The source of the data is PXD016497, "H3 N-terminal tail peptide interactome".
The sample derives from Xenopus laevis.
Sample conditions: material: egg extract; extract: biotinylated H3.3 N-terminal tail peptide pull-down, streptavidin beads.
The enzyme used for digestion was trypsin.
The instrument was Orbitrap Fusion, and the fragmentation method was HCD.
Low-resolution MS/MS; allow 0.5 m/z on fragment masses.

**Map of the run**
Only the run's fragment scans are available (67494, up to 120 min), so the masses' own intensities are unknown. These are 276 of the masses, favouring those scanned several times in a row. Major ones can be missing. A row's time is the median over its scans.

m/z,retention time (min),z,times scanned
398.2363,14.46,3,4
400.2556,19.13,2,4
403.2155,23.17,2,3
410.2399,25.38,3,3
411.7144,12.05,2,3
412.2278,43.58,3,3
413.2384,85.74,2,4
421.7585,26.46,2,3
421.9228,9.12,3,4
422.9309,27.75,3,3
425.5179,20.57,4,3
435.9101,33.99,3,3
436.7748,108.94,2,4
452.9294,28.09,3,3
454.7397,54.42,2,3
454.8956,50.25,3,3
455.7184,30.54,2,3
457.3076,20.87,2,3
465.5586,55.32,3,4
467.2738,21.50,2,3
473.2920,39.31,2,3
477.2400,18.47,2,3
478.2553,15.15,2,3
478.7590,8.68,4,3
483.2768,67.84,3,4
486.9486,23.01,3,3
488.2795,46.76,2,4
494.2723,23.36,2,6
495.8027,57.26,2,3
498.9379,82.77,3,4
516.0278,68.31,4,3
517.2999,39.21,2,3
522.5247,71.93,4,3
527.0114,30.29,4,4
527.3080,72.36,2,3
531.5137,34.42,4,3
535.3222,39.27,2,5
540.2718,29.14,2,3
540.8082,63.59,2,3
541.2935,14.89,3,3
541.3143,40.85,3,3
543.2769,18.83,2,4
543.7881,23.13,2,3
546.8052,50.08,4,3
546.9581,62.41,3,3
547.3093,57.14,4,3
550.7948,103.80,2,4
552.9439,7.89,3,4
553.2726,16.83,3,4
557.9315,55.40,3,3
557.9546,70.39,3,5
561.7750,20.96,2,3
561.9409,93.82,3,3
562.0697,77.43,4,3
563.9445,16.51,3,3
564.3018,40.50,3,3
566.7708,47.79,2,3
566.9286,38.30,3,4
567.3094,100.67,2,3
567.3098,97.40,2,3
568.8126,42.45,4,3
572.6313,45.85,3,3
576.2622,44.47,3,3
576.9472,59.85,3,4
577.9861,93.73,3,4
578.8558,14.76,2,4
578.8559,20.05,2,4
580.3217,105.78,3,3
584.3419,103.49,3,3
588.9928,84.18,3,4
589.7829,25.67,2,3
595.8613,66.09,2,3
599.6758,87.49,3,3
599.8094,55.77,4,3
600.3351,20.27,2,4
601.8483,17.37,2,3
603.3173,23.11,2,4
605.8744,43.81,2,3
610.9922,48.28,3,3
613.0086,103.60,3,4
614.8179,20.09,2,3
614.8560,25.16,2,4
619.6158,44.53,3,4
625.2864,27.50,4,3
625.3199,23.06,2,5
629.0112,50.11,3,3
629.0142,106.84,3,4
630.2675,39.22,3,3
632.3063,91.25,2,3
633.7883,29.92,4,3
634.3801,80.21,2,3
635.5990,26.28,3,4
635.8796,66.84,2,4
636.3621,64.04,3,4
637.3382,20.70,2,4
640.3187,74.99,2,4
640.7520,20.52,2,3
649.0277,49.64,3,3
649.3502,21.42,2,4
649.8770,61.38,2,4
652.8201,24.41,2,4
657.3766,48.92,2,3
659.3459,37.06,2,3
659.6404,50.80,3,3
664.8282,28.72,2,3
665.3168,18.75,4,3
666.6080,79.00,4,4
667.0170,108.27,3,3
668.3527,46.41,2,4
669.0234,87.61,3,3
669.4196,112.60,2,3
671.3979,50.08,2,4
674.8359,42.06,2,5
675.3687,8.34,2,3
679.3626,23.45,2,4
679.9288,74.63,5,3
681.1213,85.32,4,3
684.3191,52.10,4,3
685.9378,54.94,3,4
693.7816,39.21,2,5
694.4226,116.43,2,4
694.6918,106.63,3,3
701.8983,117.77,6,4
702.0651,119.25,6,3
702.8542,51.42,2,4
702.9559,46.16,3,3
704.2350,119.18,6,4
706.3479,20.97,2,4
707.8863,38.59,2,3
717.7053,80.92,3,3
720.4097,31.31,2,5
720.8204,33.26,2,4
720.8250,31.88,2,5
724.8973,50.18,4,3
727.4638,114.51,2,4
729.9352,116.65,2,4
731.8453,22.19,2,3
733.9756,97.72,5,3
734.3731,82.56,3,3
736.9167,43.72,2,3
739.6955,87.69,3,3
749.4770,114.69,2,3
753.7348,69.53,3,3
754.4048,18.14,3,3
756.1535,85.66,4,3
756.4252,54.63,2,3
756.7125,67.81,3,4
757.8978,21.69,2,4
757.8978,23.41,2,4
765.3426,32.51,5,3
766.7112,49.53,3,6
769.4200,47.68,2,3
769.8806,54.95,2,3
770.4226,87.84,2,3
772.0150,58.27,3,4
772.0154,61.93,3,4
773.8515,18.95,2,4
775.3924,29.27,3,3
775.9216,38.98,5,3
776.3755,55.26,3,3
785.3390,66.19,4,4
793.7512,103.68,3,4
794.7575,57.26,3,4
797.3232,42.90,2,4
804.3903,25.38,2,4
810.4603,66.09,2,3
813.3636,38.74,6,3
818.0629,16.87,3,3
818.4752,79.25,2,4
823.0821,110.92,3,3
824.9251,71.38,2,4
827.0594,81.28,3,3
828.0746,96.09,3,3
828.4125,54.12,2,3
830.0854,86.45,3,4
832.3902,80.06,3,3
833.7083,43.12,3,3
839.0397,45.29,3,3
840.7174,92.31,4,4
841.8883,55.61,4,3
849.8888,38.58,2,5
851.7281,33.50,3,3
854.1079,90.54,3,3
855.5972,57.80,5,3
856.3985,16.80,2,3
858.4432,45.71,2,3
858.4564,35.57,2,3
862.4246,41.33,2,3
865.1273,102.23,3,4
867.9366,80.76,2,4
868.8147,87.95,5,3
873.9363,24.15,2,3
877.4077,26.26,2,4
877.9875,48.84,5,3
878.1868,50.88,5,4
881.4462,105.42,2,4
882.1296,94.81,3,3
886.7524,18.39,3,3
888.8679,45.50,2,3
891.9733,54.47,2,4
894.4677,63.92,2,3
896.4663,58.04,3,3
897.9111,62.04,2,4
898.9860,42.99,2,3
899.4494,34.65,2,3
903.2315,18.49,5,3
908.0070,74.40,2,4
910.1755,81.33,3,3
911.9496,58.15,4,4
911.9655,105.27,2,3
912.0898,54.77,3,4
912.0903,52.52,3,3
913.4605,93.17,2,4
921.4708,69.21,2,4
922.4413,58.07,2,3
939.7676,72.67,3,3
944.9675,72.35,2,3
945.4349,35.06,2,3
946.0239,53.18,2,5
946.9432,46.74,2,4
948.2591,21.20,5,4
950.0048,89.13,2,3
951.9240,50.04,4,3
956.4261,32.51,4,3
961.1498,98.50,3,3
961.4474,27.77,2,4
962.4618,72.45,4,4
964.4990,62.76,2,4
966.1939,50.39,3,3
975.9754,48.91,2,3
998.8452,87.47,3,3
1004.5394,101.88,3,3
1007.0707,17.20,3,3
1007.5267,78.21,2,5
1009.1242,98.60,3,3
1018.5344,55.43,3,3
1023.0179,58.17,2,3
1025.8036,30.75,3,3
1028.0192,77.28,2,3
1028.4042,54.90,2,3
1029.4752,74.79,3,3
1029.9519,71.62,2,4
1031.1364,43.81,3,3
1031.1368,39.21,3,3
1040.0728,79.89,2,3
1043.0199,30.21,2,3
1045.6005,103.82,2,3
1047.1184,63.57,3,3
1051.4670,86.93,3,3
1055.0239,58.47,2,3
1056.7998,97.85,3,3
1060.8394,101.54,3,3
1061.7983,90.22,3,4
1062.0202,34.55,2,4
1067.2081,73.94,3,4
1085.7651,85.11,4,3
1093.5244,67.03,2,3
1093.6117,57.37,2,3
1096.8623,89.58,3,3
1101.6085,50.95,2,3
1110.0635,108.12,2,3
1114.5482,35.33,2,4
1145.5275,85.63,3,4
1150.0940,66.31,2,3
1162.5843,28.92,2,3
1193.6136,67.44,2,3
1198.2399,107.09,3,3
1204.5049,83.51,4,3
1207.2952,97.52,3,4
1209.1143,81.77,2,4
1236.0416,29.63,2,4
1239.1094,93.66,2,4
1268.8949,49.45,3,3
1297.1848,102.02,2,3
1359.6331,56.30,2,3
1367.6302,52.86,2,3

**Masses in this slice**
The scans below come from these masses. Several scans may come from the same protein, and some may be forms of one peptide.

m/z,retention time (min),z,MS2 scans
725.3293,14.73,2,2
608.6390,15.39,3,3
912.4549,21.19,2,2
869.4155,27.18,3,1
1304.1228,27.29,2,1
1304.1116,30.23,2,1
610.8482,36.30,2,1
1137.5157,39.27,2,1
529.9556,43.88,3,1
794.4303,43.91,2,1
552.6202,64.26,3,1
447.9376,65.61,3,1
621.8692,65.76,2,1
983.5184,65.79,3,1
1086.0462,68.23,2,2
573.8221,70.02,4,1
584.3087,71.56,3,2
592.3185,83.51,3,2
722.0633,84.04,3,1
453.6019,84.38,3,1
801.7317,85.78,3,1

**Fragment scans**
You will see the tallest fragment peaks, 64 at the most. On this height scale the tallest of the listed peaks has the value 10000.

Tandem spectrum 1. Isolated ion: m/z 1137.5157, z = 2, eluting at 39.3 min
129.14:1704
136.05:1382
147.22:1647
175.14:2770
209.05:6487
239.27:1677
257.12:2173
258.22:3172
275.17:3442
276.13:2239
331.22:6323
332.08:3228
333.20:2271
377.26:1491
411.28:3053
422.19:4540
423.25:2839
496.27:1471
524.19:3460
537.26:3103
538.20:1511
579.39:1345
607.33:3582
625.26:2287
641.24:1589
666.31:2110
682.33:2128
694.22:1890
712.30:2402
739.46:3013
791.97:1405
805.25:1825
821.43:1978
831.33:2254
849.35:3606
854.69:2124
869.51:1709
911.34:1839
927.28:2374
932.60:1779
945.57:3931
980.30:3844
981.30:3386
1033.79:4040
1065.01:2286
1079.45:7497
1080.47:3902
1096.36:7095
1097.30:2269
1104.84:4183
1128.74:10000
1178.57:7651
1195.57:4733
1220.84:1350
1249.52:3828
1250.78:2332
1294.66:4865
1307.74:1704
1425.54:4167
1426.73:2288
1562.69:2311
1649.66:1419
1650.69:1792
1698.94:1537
Marked peaks:
  147.22 y1
  275.17 y2
  422.19 y3
  537.26 y4
  666.31 y5
  911.34 y7
  1096.36 y9
  1195.57 y10
  1294.66 y11
  1425.54 y12
  1562.69 y13
  1649.66 y14
  932.60 y16(2+)
  1033.79 y18(2+)
  209.05 b2
  411.28 b4
  524.19 b5
  625.26 b6
  712.30 b7
  849.35 b8
  980.30 b9
  1079.45 b10
  1178.57 b11
  1249.52 b12
  682.33 b13(2+)
  739.46 b14(2+)
  869.51 b16(2+)
  129.14 y1-H2O
  257.12 y2-H2O
  607.33 b6-H2O
  694.22 b7-H2O
  831.33 b8-H2O
  496.27 a5
  821.43 a8
  1128.74 parent-H2O(2+)
  1080.47 b10 iso1
  1097.30 y9 iso1
  1426.73 y12 iso1
  1650.69 y14 iso1
Best hit: AHSDLTSHMVVANNMEDFQK (0.99)

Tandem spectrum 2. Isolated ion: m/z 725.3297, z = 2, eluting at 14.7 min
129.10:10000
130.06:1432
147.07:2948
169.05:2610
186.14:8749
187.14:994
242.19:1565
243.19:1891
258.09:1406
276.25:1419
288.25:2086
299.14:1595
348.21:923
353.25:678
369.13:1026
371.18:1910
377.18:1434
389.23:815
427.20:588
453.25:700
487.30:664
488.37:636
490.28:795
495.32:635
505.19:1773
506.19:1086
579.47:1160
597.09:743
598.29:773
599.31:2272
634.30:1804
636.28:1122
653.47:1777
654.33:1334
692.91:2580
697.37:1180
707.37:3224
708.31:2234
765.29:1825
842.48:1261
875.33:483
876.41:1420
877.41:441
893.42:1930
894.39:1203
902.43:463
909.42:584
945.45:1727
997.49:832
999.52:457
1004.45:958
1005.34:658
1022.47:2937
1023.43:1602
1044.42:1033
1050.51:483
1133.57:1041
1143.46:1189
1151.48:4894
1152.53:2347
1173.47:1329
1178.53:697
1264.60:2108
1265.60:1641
Marked peaks:
  147.07 y1
  276.25 y2
  377.18 y3
  505.19 y4
  634.30 y5
  765.29 y6
  893.42 y7
  1022.47 y8
  1151.48 y9
  1264.60 y10
  186.14 b2
  299.14 b3
  945.45 b8
  129.10 y1-H2O
  258.09 y2-H2O
  487.30 y4-H2O
  875.33 y7-H2O
  876.41 y7-NH3
  1004.45 y8-H2O
  169.05 b2-NH3
  877.41 y7-NH3 iso1
  894.39 y7 iso1
  1023.43 y8 iso1
  1152.53 y9 iso1
  1265.60 y10 iso1
Best hit: GQIEEQMEQTEK (0.99)

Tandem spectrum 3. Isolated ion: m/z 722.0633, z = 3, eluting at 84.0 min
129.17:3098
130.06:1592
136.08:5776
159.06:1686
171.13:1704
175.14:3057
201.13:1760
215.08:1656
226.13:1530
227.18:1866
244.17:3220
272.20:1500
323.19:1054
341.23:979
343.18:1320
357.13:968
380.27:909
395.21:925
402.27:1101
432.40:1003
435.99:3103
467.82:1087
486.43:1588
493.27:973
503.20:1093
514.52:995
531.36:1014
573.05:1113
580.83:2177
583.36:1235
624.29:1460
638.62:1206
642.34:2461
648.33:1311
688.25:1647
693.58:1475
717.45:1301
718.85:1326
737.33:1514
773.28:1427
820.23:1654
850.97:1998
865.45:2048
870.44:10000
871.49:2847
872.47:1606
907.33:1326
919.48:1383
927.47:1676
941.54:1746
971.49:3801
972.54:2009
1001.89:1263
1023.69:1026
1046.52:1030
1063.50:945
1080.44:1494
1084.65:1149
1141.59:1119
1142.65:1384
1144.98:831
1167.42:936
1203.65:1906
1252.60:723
Marked peaks:
  175.14 y1
  201.13 y3(2+)
  642.34 y5
  773.28 y6
  870.44 y7
  971.49 y8
  486.43 y8(2+)
  1084.65 y9
  1141.59 y10
  323.19 b3
  493.27 b5
  624.29 b6
  737.33 b7
  865.45 b9
  1080.44 b12
  503.20 b11-H2O(2+)
  435.99 b4 or y7(2+)
  871.49 y7 iso1
  972.54 y8 iso1
Best hit: ANHLGMIAGGTGITPMLQLIR (0.99)

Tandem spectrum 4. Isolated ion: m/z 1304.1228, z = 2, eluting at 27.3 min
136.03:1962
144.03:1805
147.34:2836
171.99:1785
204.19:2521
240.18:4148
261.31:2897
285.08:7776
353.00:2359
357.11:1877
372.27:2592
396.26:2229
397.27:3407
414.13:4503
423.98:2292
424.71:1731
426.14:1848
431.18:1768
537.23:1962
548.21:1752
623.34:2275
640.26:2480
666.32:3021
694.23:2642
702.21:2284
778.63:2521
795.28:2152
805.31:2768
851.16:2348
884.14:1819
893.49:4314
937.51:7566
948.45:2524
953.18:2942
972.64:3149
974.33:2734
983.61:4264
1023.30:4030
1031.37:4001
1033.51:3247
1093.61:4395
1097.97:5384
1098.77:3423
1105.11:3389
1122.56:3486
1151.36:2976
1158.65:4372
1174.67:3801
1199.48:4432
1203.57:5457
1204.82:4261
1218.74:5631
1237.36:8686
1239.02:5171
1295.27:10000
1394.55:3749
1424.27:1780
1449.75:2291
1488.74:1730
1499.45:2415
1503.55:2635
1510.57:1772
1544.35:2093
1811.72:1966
Marked peaks:
  147.34 y1
  261.31 y2
  423.98 y3
  537.23 y4
  666.32 y5
  795.28 y6
  937.51 y8
  1122.56 y10
  1394.55 y13
  171.99 b2
  285.08 b3
  414.13 b4
  1811.72 b19
  396.26 b4-H2O
  397.27 b4-NH3
  144.03 a2
  136.03 imm Y
Best hit: GNLEKPASTEANGSQNAAAEELYNK as its M+1 isotope (0.90) / GNLEKPASTEAN(+0.98)GSQNAAAEELYNK (0.05)

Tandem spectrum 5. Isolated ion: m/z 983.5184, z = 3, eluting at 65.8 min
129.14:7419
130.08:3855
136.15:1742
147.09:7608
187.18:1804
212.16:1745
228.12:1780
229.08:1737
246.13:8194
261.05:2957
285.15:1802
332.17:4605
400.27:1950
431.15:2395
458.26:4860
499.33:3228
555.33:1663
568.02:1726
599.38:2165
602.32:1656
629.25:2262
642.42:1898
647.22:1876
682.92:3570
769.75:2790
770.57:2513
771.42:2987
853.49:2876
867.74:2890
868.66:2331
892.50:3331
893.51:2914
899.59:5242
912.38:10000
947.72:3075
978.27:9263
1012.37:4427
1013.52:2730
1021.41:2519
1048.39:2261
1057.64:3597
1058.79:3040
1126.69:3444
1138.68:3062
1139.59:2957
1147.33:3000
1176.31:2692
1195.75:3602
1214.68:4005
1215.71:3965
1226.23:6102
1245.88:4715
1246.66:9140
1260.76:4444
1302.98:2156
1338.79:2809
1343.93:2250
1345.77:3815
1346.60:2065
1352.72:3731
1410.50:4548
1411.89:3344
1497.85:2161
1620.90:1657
Marked peaks:
  147.09 y1
  246.13 y2
  458.26 y4
  892.50 y8
  568.02 y10(2+)
  682.92 y12(2+)
  769.75 y14(2+)
  867.74 y16(2+)
  1126.69 y20(2+)
  1176.31 y21(2+)
  912.38 y25(3+)
  499.33 b5
  853.49 b8
  1214.68 b11
  1497.85 b14
  1057.64 b20(2+)
  1245.88 b23(2+)
  1302.98 b24(2+)
  129.14 y1-H2O
  228.12 y2-H2O
  555.33 y5-H2O
  1048.39 y19(2+) or b20-H2O(2+)
  136.15 imm Y
Best hit: VDGNLVVRPYTPVSSDDNKGYVDLVVK (0.99)

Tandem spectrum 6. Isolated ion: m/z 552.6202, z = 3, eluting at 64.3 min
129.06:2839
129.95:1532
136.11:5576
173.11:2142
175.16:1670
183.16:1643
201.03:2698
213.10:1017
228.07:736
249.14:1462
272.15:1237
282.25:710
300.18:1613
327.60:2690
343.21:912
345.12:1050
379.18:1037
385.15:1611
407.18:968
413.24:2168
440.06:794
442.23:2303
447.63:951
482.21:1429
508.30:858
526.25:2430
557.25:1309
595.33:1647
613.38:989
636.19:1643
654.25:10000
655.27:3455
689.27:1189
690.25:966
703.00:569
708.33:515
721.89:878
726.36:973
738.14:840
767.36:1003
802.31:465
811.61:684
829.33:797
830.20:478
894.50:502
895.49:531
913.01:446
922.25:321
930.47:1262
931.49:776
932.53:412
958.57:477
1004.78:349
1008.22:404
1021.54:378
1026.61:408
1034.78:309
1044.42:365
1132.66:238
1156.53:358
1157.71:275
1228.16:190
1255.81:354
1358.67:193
Marked peaks:
  385.15 y3
  442.23 y4
  557.25 y5
  654.25 y6
  327.60 y6(2+)
  767.36 y7
  930.47 y8
  1156.53 y10
  1255.81 y11
  1358.67 y12
  201.03 b2
  613.38 b6
  726.36 b7
  129.06 y1-H2O
  482.21 b5-H2O
  595.33 b6-H2O
  708.33 b7-H2O
  173.11 a2
  636.19 b12(2+) or y6-H2O
  136.11 imm Y
  655.27 y6 iso1
  931.49 y8 iso1
  1157.71 y10 iso1
Best hit: EAPCVLIYIPDGHTK (0.99)

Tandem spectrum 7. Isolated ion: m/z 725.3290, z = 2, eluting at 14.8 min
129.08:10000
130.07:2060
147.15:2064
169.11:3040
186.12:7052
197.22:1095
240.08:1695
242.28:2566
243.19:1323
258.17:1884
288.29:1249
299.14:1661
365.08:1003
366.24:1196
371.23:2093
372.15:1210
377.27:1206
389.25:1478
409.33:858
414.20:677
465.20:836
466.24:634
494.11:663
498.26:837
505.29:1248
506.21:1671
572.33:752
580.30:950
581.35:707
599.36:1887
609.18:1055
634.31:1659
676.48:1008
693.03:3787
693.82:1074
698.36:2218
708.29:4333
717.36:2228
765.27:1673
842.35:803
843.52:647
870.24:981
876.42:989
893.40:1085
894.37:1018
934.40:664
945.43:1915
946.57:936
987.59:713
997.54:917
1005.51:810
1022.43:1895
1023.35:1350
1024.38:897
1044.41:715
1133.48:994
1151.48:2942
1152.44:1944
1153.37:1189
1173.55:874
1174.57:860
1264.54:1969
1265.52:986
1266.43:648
Same precursor as scan 2 and at about the same time. Recurring here: that scan's y3, y4, y5, y6, y7, y8, y9 and y10.
Marked peaks:
  147.15 y1
  377.27 y3
  505.29 y4
  634.31 y5
  765.27 y6
  893.40 y7
  1022.43 y8
  1151.48 y9
  1264.54 y10
  186.12 b2
  299.14 b3
  945.43 b8
  129.08 y1-H2O
  258.17 y2-H2O
  876.42 y7-NH3
  1133.48 y9-H2O
  169.11 b2-NH3
  946.57 b8 iso1
  1023.35 y8 iso1
  1152.44 y9 iso1
  1265.52 y10 iso1
Best hit: GQIEEQMEQTEK (0.99)

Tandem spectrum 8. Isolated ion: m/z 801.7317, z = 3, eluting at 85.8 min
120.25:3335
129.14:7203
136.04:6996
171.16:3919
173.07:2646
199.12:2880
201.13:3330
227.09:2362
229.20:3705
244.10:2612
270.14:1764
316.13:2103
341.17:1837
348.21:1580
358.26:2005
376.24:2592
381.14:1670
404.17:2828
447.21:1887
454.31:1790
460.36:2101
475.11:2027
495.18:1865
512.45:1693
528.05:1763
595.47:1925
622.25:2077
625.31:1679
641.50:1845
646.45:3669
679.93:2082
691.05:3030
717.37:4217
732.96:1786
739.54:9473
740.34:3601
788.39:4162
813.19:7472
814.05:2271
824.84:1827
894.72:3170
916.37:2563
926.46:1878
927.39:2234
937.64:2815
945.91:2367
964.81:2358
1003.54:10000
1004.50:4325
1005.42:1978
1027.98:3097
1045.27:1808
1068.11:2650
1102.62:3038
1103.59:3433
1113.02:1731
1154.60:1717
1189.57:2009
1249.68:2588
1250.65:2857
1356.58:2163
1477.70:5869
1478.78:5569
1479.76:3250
Marked peaks:
  404.17 y3
  646.45 y5
  717.37 y6
  788.39 y7
  916.37 y8
  1003.54 y9
  1102.62 y10
  1249.68 y11
  625.31 y11(2+)
  691.05 y12(2+)
  1477.70 y13
  739.54 y13(2+)
  813.19 y14(2+)
  894.72 y15(2+)
  945.91 y16(2+)
  171.16 b2
  270.14 b3
  926.46 b8
  512.45 b9(2+)
  1154.60 b10
  129.14 y1-H2O
  495.18 b5-H2O
  120.25 imm F
  136.04 imm Y
  1004.50 y9 iso1
  1478.78 y13 iso1
Best hit: LGVENCYFPMFVSQAALEKEK (0.99)

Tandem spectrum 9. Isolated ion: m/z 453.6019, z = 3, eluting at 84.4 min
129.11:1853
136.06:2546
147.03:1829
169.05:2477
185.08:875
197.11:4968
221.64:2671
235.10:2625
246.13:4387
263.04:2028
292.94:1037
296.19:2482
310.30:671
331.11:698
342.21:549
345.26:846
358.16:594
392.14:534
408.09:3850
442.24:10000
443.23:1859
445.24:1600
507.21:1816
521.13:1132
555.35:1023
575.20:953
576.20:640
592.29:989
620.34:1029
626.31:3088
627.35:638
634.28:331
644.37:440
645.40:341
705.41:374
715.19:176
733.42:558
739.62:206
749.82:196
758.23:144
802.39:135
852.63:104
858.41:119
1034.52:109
Marked peaks:
  147.03 y1
  246.13 y2
  345.26 y3
  442.24 y4
  221.64 y4(2+)
  555.35 y5
  626.31 y6
  739.62 y7
  852.63 y8
  263.04 b2
  392.14 b3
  507.21 b4
  620.34 b5
  733.42 b6
  129.11 y1-H2O
  358.16 b6-H2O(2+)
  235.10 a2
  592.29 a5
  136.06 imm Y
  443.23 y4 iso1
  627.35 y6 iso1
Best hit: VYEDLLAIPVVK (0.99)

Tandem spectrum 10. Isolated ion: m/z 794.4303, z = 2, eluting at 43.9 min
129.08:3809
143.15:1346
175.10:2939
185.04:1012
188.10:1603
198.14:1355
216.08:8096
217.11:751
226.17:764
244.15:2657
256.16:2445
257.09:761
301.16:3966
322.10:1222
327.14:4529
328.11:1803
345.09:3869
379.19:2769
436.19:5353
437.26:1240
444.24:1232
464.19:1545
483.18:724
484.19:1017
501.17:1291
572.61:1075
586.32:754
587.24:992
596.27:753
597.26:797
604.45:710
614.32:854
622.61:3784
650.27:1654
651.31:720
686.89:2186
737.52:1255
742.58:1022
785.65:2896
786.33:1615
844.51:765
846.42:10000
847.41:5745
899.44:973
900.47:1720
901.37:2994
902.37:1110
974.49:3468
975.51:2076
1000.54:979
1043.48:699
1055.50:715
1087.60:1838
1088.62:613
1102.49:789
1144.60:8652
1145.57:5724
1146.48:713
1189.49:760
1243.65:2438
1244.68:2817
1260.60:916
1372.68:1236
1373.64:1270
Marked peaks:
  244.15 y2
  301.16 y3
  464.19 y4
  650.27 y5
  846.42 y7
  974.49 y8
  1087.60 y9
  1144.60 y10
  1243.65 y11
  622.61 y11(2+)
  1372.68 y12
  686.89 y12(2+)
  737.52 y13(2+)
  216.08 b2
  345.09 b3
  444.24 b4
  501.17 b5
  614.32 b6
  129.08 y1-H2O
  226.17 y2-H2O
  198.14 b2-H2O
  327.14 b3-H2O
  483.18 b5-H2O
  484.19 b5-NH3
  596.27 b6-H2O
  597.26 b6-NH3
  188.10 a2
  586.32 a6
  785.65 parent-H2O(2+)
  651.31 y5 iso1
  847.41 y7 iso1
  975.51 y8 iso1
  1088.62 y9 iso1
  1145.57 y10 iso1
  1373.64 y12 iso1
Best hit: NTEVGLKPVWYGPK (0.99)

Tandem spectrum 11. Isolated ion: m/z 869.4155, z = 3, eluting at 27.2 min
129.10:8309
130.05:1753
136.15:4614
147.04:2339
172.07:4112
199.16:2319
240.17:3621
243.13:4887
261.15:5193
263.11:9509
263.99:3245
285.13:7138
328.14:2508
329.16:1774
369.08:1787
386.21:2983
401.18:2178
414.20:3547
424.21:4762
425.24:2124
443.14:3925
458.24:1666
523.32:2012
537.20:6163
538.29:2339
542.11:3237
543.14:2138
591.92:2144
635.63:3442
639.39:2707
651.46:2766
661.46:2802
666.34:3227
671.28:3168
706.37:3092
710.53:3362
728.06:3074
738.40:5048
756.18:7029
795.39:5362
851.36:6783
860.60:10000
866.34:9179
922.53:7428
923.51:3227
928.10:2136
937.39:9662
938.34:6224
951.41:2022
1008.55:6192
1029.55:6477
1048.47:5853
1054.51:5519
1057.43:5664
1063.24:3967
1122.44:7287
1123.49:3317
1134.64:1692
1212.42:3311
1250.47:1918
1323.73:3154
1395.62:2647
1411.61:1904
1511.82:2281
Marked peaks:
  147.04 y1
  261.15 y2
  424.21 y3
  537.20 y4
  666.34 y5
  795.39 y6
  866.34 y7
  937.39 y8
  1008.55 y9
  1122.44 y10
  1250.47 y11
  172.07 b2
  285.13 b3
  414.20 b4
  639.39 b6
  635.63 b13(2+)
  129.10 y1-H2O
  243.13 y2-H2O
  386.21 a4
  136.15 imm Y
  538.29 y4 iso1
  938.34 y8 iso1
  1123.49 y10 iso1
Best hit: GNLEKPASTEANGSQNAAAEELYNK (0.99)

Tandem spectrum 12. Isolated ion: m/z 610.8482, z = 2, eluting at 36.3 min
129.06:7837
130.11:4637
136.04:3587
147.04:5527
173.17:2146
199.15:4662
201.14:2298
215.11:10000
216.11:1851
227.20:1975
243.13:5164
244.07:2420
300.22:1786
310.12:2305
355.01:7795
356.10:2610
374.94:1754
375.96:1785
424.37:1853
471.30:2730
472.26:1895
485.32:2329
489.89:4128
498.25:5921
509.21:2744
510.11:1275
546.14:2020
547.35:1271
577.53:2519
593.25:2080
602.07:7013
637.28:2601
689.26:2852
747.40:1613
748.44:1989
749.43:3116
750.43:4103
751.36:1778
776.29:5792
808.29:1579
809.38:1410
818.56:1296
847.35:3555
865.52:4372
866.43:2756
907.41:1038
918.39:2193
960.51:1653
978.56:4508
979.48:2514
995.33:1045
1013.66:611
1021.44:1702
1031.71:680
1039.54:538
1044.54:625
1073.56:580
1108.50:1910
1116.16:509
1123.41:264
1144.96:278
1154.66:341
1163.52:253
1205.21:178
Marked peaks:
  147.04 y1
  310.12 y2
  509.21 y4
  637.28 y5
  750.43 y6
  375.96 y6(2+)
  865.52 y7
  978.56 y8
  489.89 y8(2+)
  243.13 b2
  471.30 b4
  129.06 y1-H2O
  424.37 y7-H2O(2+)
  960.51 y8-H2O
  1073.56 y9-H2O
  215.11 a2
  602.07 parent-H2O(2+)
  136.04 imm Y
  751.36 y6 iso1
  866.43 y7 iso1
  979.48 y8 iso1
Best hit: ELLDLKAQYK (0.99)

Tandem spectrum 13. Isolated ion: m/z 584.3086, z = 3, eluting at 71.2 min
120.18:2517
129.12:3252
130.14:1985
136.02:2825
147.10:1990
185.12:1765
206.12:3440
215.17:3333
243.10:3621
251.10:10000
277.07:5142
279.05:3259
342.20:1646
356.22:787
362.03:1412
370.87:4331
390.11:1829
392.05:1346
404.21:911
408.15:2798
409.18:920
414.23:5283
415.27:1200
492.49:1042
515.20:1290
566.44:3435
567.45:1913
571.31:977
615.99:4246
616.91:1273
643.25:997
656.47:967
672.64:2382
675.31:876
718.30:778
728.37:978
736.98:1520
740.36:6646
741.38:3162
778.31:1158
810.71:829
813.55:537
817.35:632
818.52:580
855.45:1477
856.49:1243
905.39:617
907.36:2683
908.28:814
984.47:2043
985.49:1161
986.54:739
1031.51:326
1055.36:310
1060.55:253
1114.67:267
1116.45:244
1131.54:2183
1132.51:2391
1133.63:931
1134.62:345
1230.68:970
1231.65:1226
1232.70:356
Marked peaks:
  147.10 y1
  414.23 y4
  515.20 y5
  643.25 y6
  740.36 y7
  370.87 y7(2+)
  855.45 y8
  984.47 y9
  1131.54 y10
  566.44 y10(2+)
  1230.68 y11
  615.99 y11(2+)
  672.64 y12(2+)
  736.98 y13(2+)
  810.71 y14(2+)
  279.05 b2
  408.15 b3
  718.30 b12(2+)
  129.12 y1-H2O
  243.10 y2-NH3
  390.11 b3-H2O
  251.10 a2
  728.37 y13-NH3(2+) or y13-H2O(2+)
  409.18 b3 iso1
  415.27 y4 iso1
  741.38 y7 iso1
  985.49 y9 iso1
Best hit: MFEIVFEDPKTPGLK (0.99)

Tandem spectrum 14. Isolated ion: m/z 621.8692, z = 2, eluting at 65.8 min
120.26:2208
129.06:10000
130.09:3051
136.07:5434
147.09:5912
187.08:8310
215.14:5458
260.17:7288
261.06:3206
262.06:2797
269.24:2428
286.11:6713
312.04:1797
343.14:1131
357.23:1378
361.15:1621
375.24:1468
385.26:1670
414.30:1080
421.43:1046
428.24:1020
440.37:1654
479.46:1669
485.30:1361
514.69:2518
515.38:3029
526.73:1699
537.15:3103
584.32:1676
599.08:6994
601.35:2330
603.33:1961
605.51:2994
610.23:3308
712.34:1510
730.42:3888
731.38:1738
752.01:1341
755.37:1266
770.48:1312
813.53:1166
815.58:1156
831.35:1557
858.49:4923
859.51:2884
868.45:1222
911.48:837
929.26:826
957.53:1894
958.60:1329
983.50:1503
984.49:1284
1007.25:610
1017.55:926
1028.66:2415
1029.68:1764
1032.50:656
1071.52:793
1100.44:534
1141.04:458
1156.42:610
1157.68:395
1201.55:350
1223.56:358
Marked peaks:
  147.09 y1
  260.17 y2
  375.24 y3
  601.35 y5
  730.42 y6
  858.49 y7
  957.53 y8
  479.46 y8(2+)
  1028.66 y9
  215.14 b2
  286.11 b3
  385.26 b4
  755.37 b7
  868.45 b8
  983.50 b9
  129.06 y1-H2O
  584.32 y5-NH3
  187.08 a2
  485.30 a5
  357.23 a4 or y3-H2O
  731.38 y6 iso1
  859.51 y7 iso1
  958.60 y8 iso1
  1029.68 y9 iso1
Best hit: DVAVKELLDLK (0.99)

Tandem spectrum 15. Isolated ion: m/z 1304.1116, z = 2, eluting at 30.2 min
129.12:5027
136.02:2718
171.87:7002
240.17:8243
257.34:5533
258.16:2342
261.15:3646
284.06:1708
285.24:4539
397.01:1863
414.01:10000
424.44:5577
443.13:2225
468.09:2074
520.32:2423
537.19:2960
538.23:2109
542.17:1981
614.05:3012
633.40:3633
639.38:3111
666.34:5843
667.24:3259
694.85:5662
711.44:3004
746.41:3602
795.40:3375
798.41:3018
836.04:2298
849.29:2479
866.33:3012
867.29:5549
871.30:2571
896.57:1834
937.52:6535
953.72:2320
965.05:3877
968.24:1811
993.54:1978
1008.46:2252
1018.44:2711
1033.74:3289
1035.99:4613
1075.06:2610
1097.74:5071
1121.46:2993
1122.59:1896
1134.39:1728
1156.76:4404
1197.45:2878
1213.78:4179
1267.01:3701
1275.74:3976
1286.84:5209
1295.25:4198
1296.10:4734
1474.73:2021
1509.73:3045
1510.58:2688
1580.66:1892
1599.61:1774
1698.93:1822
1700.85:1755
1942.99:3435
Against scan 11, the neutral mass is about 0.98 Da heavier. The peaks in common include that scan's y2, y3, y4, y5, y6, y7, y8 and y9.
Marked peaks:
  261.15 y2
  424.44 y3
  537.19 y4
  666.34 y5
  795.40 y6
  866.33 y7
  937.52 y8
  1008.46 y9
  1509.73 y14
  1580.66 y15
  1033.74 y20(2+)
  1097.74 y21(2+)
  1275.74 y24(2+)
  171.87 b2
  285.24 b3
  414.01 b4
  542.17 b5
  639.38 b6
  1213.78 b12
  1599.61 b16
  836.04 b17(2+)
  1035.99 b21(2+)
  129.12 y1-H2O
  520.32 y4-NH3
  849.29 y7-NH3
  397.01 b4-NH3
  257.34 a3
  1295.25 parent-H2O(2+)
  1296.10 parent-NH3(2+)
  136.02 imm Y
  667.24 y5 iso1
  1510.58 y14 iso1
Best hit: GNLEKPASTEAN(+0.98)GSQNAAAEELYNK (0.90)

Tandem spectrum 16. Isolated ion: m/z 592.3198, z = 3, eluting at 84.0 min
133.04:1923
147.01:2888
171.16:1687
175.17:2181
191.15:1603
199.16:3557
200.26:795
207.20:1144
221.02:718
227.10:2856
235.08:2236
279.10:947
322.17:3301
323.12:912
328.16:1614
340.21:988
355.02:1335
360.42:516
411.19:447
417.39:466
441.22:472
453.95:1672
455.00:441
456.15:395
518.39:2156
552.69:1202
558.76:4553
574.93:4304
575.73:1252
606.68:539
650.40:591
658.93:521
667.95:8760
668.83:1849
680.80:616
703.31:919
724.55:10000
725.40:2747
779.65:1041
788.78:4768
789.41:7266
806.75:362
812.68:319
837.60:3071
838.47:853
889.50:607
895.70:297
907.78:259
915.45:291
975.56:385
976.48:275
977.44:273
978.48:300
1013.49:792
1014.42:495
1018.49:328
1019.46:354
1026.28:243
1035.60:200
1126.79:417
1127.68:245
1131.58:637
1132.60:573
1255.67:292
Marked peaks:
  175.17 y1
  322.17 y2
  453.95 y7(2+)
  1035.60 y8
  518.39 y8(2+)
  574.93 y9(2+)
  667.95 y10(2+)
  724.55 y11(2+)
  789.41 y12(2+)
  837.60 y13(2+)
  558.76 y13(3+)
  199.16 b2
  328.16 b3
  441.22 b4
  606.68 b10(2+)
  703.31 y5-NH3
  889.50 y7-NH3
  658.93 y10-H2O(2+)
  171.16 a2
Best hit: TPELWLESVRLEFR (0.99)

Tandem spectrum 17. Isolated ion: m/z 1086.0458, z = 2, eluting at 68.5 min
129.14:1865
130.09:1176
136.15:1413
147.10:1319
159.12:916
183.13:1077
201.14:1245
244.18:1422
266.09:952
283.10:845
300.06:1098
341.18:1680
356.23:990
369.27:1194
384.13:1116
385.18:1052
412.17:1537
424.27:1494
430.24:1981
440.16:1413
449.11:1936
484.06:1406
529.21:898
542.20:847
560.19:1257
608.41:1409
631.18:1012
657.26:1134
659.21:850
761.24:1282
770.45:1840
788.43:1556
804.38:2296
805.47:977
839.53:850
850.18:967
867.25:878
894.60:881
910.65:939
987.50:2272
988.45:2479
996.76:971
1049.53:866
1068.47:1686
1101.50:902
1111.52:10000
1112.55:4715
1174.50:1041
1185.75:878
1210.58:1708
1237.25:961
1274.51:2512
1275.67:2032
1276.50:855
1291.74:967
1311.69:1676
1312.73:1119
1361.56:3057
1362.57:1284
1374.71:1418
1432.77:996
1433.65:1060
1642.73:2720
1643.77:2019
Marked peaks:
  147.10 y1
  424.27 y3
  608.41 y5
  804.38 y7
  1274.51 y11
  1361.56 y12
  1642.73 y15
  201.14 b2
  300.06 b3
  529.21 b6
  440.16 b5-H2O
  430.24 a5
  805.47 y7 iso1
  1275.67 y11 iso1
  1362.57 y12 iso1
  1643.77 y15 iso1
Best hit: AEVSAAPLASPEEDPVALYNK (0.99)

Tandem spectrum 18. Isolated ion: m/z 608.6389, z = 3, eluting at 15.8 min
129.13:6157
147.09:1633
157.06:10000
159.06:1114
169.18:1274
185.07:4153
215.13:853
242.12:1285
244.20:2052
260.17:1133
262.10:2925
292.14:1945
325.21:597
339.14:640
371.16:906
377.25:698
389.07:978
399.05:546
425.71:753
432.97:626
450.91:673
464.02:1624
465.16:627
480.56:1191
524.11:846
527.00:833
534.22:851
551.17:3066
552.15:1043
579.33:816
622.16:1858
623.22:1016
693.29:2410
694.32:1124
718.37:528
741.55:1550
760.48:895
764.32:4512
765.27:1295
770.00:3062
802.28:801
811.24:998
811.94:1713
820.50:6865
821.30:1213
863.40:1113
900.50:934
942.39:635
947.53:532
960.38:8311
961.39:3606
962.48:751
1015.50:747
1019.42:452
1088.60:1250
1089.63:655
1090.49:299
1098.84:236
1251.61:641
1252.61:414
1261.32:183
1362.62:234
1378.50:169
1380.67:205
Marked peaks:
  147.09 y1
  262.10 y2
  377.25 y3
  464.02 y4
  551.17 y5
  622.16 y6
  693.29 y7
  764.32 y8
  863.40 y9
  960.38 y10
  480.56 y10(2+)
  1088.60 y11
  1251.61 y12
  1380.67 y13
  741.55 y14(2+)
  770.00 y15(2+)
  820.50 y16(2+)
  185.07 b2
  432.97 b8(2+)
  129.13 y1-H2O
  534.22 y5-NH3
  942.39 y10-H2O
  1362.62 y13-H2O
  325.21 b4-H2O
  718.37 b7-H2O
  157.06 a2
  465.16 y4 iso1
  552.15 y5 iso1
  694.32 y7 iso1
  765.27 y8 iso1
  961.39 y10 iso1
  1089.63 y11 iso1
  1252.61 y12 iso1
Best hit: ALTGTEYKPVAAASSDDK (0.99)

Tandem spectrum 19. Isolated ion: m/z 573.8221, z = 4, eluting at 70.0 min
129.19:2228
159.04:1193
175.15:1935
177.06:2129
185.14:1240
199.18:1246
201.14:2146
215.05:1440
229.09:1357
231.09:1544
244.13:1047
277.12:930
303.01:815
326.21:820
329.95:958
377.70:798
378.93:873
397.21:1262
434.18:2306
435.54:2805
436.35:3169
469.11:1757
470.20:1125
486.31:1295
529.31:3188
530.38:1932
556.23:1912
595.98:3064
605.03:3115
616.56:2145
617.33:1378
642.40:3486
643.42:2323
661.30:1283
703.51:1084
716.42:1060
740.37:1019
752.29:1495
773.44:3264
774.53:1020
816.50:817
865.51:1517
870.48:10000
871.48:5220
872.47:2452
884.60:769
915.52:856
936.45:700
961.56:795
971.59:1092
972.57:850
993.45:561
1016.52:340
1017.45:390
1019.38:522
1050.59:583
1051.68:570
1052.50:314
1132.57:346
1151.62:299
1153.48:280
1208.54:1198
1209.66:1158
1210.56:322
Against scan 3, the neutral mass is about 128.09 Da heavier. Recurring here: scan 3's y1, y3(2+), y5, y6, y7, y8 and y8(2+). Shifted by that mass: scan 3's b6 to 752.29 (b7 here), b9 to 993.45 (b10 here), b12 to 1208.54 (b13 here).
Marked peaks:
  175.15 y1
  201.14 y3(2+)
  529.31 y4
  642.40 y5
  773.44 y6
  870.48 y7
  971.59 y8
  486.31 y8(2+)
  752.29 b7
  936.45 b9
  993.45 b10
  1151.62 b12
  1208.54 b13
  605.03 b13(2+)
  661.30 b14(2+)
  434.18 b4-NH3
  595.98 b13-H2O(2+)
  774.53 y6 iso1
  871.48 y7 iso1
  972.57 y8 iso1
Best hit: KANHLGMIAGGTGITPMLQLIR (0.99)

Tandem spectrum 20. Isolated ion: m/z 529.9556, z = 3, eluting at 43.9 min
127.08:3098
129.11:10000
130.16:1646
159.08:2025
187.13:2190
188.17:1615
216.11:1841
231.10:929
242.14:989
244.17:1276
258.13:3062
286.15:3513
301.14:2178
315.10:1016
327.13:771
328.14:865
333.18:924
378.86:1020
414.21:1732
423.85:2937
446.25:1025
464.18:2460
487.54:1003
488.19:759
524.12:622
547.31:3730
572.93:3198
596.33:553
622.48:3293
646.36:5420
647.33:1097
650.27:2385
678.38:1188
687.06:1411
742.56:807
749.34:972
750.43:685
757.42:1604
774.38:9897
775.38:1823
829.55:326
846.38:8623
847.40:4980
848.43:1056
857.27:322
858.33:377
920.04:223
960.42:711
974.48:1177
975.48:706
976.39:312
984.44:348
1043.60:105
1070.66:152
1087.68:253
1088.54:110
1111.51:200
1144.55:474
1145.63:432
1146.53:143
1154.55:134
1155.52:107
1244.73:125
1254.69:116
The same neutral mass as scan 10, at another charge and at about the same time. Shared peaks include that scan's y4, y5, y7, y8, y9, y10, y11(2+) and y12(2+).
Marked peaks:
  244.17 y2
  301.14 y3
  464.18 y4
  650.27 y5
  749.34 y6
  846.38 y7
  423.85 y7(2+)
  974.48 y8
  487.54 y8(2+)
  1087.68 y9
  1144.55 y10
  572.93 y10(2+)
  622.48 y11(2+)
  687.06 y12(2+)
  216.11 b2
  129.11 y1-H2O
  446.25 y4-H2O
  327.13 b3-H2O
  328.14 b3-NH3
  596.33 b6-H2O
  524.12 parent-H2O(3+)
  159.08 imm W
  847.40 y7 iso1
  975.48 y8 iso1
  1088.54 y9 iso1
  1145.63 y10 iso1
Best hit: NTEVGLKPVWYGPK (0.99)

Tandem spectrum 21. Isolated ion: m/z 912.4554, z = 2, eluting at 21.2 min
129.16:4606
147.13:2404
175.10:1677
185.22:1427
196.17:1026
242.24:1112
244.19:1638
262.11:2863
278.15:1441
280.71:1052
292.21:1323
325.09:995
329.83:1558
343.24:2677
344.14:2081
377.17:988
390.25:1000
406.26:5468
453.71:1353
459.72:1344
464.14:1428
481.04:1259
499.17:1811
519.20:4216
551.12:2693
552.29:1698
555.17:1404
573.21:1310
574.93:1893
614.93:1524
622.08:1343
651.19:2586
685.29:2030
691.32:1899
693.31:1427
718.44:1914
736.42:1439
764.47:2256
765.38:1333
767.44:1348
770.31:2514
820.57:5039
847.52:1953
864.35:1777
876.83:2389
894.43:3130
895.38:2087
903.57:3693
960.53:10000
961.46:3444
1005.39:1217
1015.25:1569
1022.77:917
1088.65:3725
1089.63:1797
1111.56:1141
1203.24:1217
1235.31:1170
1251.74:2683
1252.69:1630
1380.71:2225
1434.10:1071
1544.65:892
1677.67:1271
The same neutral mass as scan 18, at another charge, but 5 min later. The peaks in common include that scan's y7, y8, y10, y10(2+), y11, y12, y13 and y16(2+).
Marked peaks:
  147.13 y1
  262.11 y2
  377.17 y3
  464.14 y4
  551.12 y5
  622.08 y6
  693.31 y7
  764.47 y8
  960.53 y10
  481.04 y10(2+)
  1088.65 y11
  1251.74 y12
  1380.71 y13
  820.57 y16(2+)
  185.22 b2
  343.24 b4
  573.21 b6
  736.42 b7
  864.35 b8
  1677.67 b17
  129.16 y1-H2O
  244.19 y2-H2O
  325.09 b4-H2O
  555.17 b6-H2O
  718.44 b7-H2O
  847.52 b8-NH3
  1544.65 b16-H2O
  903.57 parent-H2O(2+)
  765.38 y8 iso1
  1089.63 y11 iso1
  1252.69 y12 iso1
Best hit: ALTGTEYKPVAAASSDDK (0.99)

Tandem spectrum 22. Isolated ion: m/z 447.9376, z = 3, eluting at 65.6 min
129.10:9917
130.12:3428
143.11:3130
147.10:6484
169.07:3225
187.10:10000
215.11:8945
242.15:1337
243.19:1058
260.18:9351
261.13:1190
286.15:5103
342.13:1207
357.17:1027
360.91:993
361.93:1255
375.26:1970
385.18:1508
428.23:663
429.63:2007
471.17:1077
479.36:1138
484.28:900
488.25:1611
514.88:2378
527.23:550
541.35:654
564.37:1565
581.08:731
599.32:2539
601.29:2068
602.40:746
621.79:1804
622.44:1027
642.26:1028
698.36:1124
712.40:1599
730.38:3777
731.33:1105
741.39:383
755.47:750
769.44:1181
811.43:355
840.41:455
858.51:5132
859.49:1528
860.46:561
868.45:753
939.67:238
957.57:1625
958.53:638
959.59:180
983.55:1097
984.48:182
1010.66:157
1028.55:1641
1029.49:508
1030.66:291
Relative to scan 14, this peptide measures about 99.07 Da heavier. Shared peaks include scan 14's y2, y3, y5, y6, y7, y8, y8(2+) and y9. Moved by the same mass: scan 14's b3 to 385.18 (b4 here).
Marked peaks:
  147.10 y1
  260.18 y2
  375.26 y3
  488.25 y4
  601.29 y5
  730.38 y6
  858.51 y7
  429.63 y7(2+)
  957.57 y8
  479.36 y8(2+)
  1028.55 y9
  514.88 y9(2+)
  564.37 y10(2+)
  621.79 y11(2+)
  215.11 b2
  385.18 b4
  741.39 b7
  428.23 b8(2+)
  129.10 y1-H2O
  242.15 y2-H2O
  712.40 y6-H2O
  840.41 y7-H2O
  187.10 a2
  286.15 a3
  484.28 b5 or b9(2+)
  602.40 y5 iso1
  731.33 y6 iso1
  859.49 y7 iso1
  958.53 y8 iso1
  1029.49 y9 iso1
Best hit: VDVAVKELLDLK (0.99)

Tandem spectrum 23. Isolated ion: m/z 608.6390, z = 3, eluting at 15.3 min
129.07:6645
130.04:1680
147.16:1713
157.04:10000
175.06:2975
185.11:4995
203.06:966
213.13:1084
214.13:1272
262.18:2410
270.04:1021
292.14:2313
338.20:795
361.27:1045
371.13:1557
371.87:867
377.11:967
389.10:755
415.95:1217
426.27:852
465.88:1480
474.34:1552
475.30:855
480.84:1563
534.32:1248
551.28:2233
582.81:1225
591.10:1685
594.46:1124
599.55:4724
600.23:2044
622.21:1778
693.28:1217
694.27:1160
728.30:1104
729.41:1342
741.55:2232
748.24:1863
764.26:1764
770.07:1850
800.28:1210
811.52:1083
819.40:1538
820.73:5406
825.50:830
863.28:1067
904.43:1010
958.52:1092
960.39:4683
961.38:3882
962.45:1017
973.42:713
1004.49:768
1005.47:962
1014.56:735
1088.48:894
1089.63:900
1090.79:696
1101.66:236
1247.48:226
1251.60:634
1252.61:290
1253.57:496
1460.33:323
Same precursor as scan 18. Shared peaks include scan 18's y9, y10, y10(2+), y11, y12, y14(2+), y15(2+) and y16(2+).
Marked peaks:
  147.16 y1
  262.18 y2
  377.11 y3
  551.28 y5
  622.21 y6
  693.28 y7
  764.26 y8
  863.28 y9
  960.39 y10
  480.84 y10(2+)
  1088.48 y11
  1251.60 y12
  741.55 y14(2+)
  770.07 y15(2+)
  820.73 y16(2+)
  185.11 b2
  129.07 y1-H2O
  811.52 y16-H2O(2+)
  426.27 b5-H2O
  157.04 a2
  1252.61 y12 iso1
Best hit: ALTGTEYKPVAAASSDDK (0.99)

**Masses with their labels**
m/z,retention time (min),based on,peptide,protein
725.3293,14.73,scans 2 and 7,GQIEEQMEQTEK,Pre-mRNA-processing factor 6 (A0A974BX54)
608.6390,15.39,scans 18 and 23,ALTGTEYKPVAAASSDDK,eprs1.L
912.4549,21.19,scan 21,ALTGTEYKPVAAASSDDK,eprs1.L
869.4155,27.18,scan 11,GNLEKPASTEANGSQNAAAEELYNK,eprs1.L
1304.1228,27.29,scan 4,GNLEKPASTEANGSQNAAAEELYNK as its M+1 isotope,eprs1.L
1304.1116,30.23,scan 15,GNLEKPASTEAN(+0.98)GSQNAAAEELYNK,eprs1.L
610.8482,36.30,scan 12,ELLDLKAQYK,eprs1.L
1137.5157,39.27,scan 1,AHSDLTSHMVVANNMEDFQK,eprs1.L
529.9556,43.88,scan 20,NTEVGLKPVWYGPK,eprs1.L
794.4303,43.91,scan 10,NTEVGLKPVWYGPK,eprs1.L
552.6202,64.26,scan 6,EAPCVLIYIPDGHTK,eprs1.L
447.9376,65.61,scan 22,VDVAVKELLDLK,eprs1.L
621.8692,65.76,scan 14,DVAVKELLDLK,eprs1.L
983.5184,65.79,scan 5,VDGNLVVRPYTPVSSDDNKGYVDLVVK,cyb5r3.L
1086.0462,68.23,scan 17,AEVSAAPLASPEEDPVALYNK,eprs1.L
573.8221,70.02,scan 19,KANHLGMIAGGTGITPMLQLIR,cyb5r3.L
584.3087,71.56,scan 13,MFEIVFEDPKTPGLK,eprs1.L
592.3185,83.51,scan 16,TPELWLESVRLEFR,Pre-mRNA-processing factor 6 (A0A974BX54)
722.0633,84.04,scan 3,ANHLGMIAGGTGITPMLQLIR,cyb5r3.L
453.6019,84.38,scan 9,VYEDLLAIPVVK,eprs1.L
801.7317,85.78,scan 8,LGVENCYFPMFVSQAALEKEK,eprs1.L

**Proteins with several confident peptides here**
- Scans 1, 4, 6, 8, 9, 10, 11, 12, 13, 14, 15, 17, 18, 20, 21, 22 and 23: 12 peptides of Bifunctional glutamate/proline--tRNA ligase (eprs1.L, A0A8J1KP01). These scans cover residues 583-596, 741-755, 783-803, 1156-1180, 1201-1234, 1340-1360, 1465-1476, 1520-1534 and 1685-1704 of its 1781 residues.
- Scans 2, 7 and 16: 2 peptides of Pre-mRNA-processing factor 6 (XELAEV_18043612mg, A0A974BX54). These scans cover residues 747-758 and 807-820 of its 972 residues.
- Scans 3, 5 and 19: 3 peptides of NADH-cytochrome b5 reductase (cyb5r3.L, Q7ZX29). These scans cover residues 85-111 and 171-192 of its 301 residues.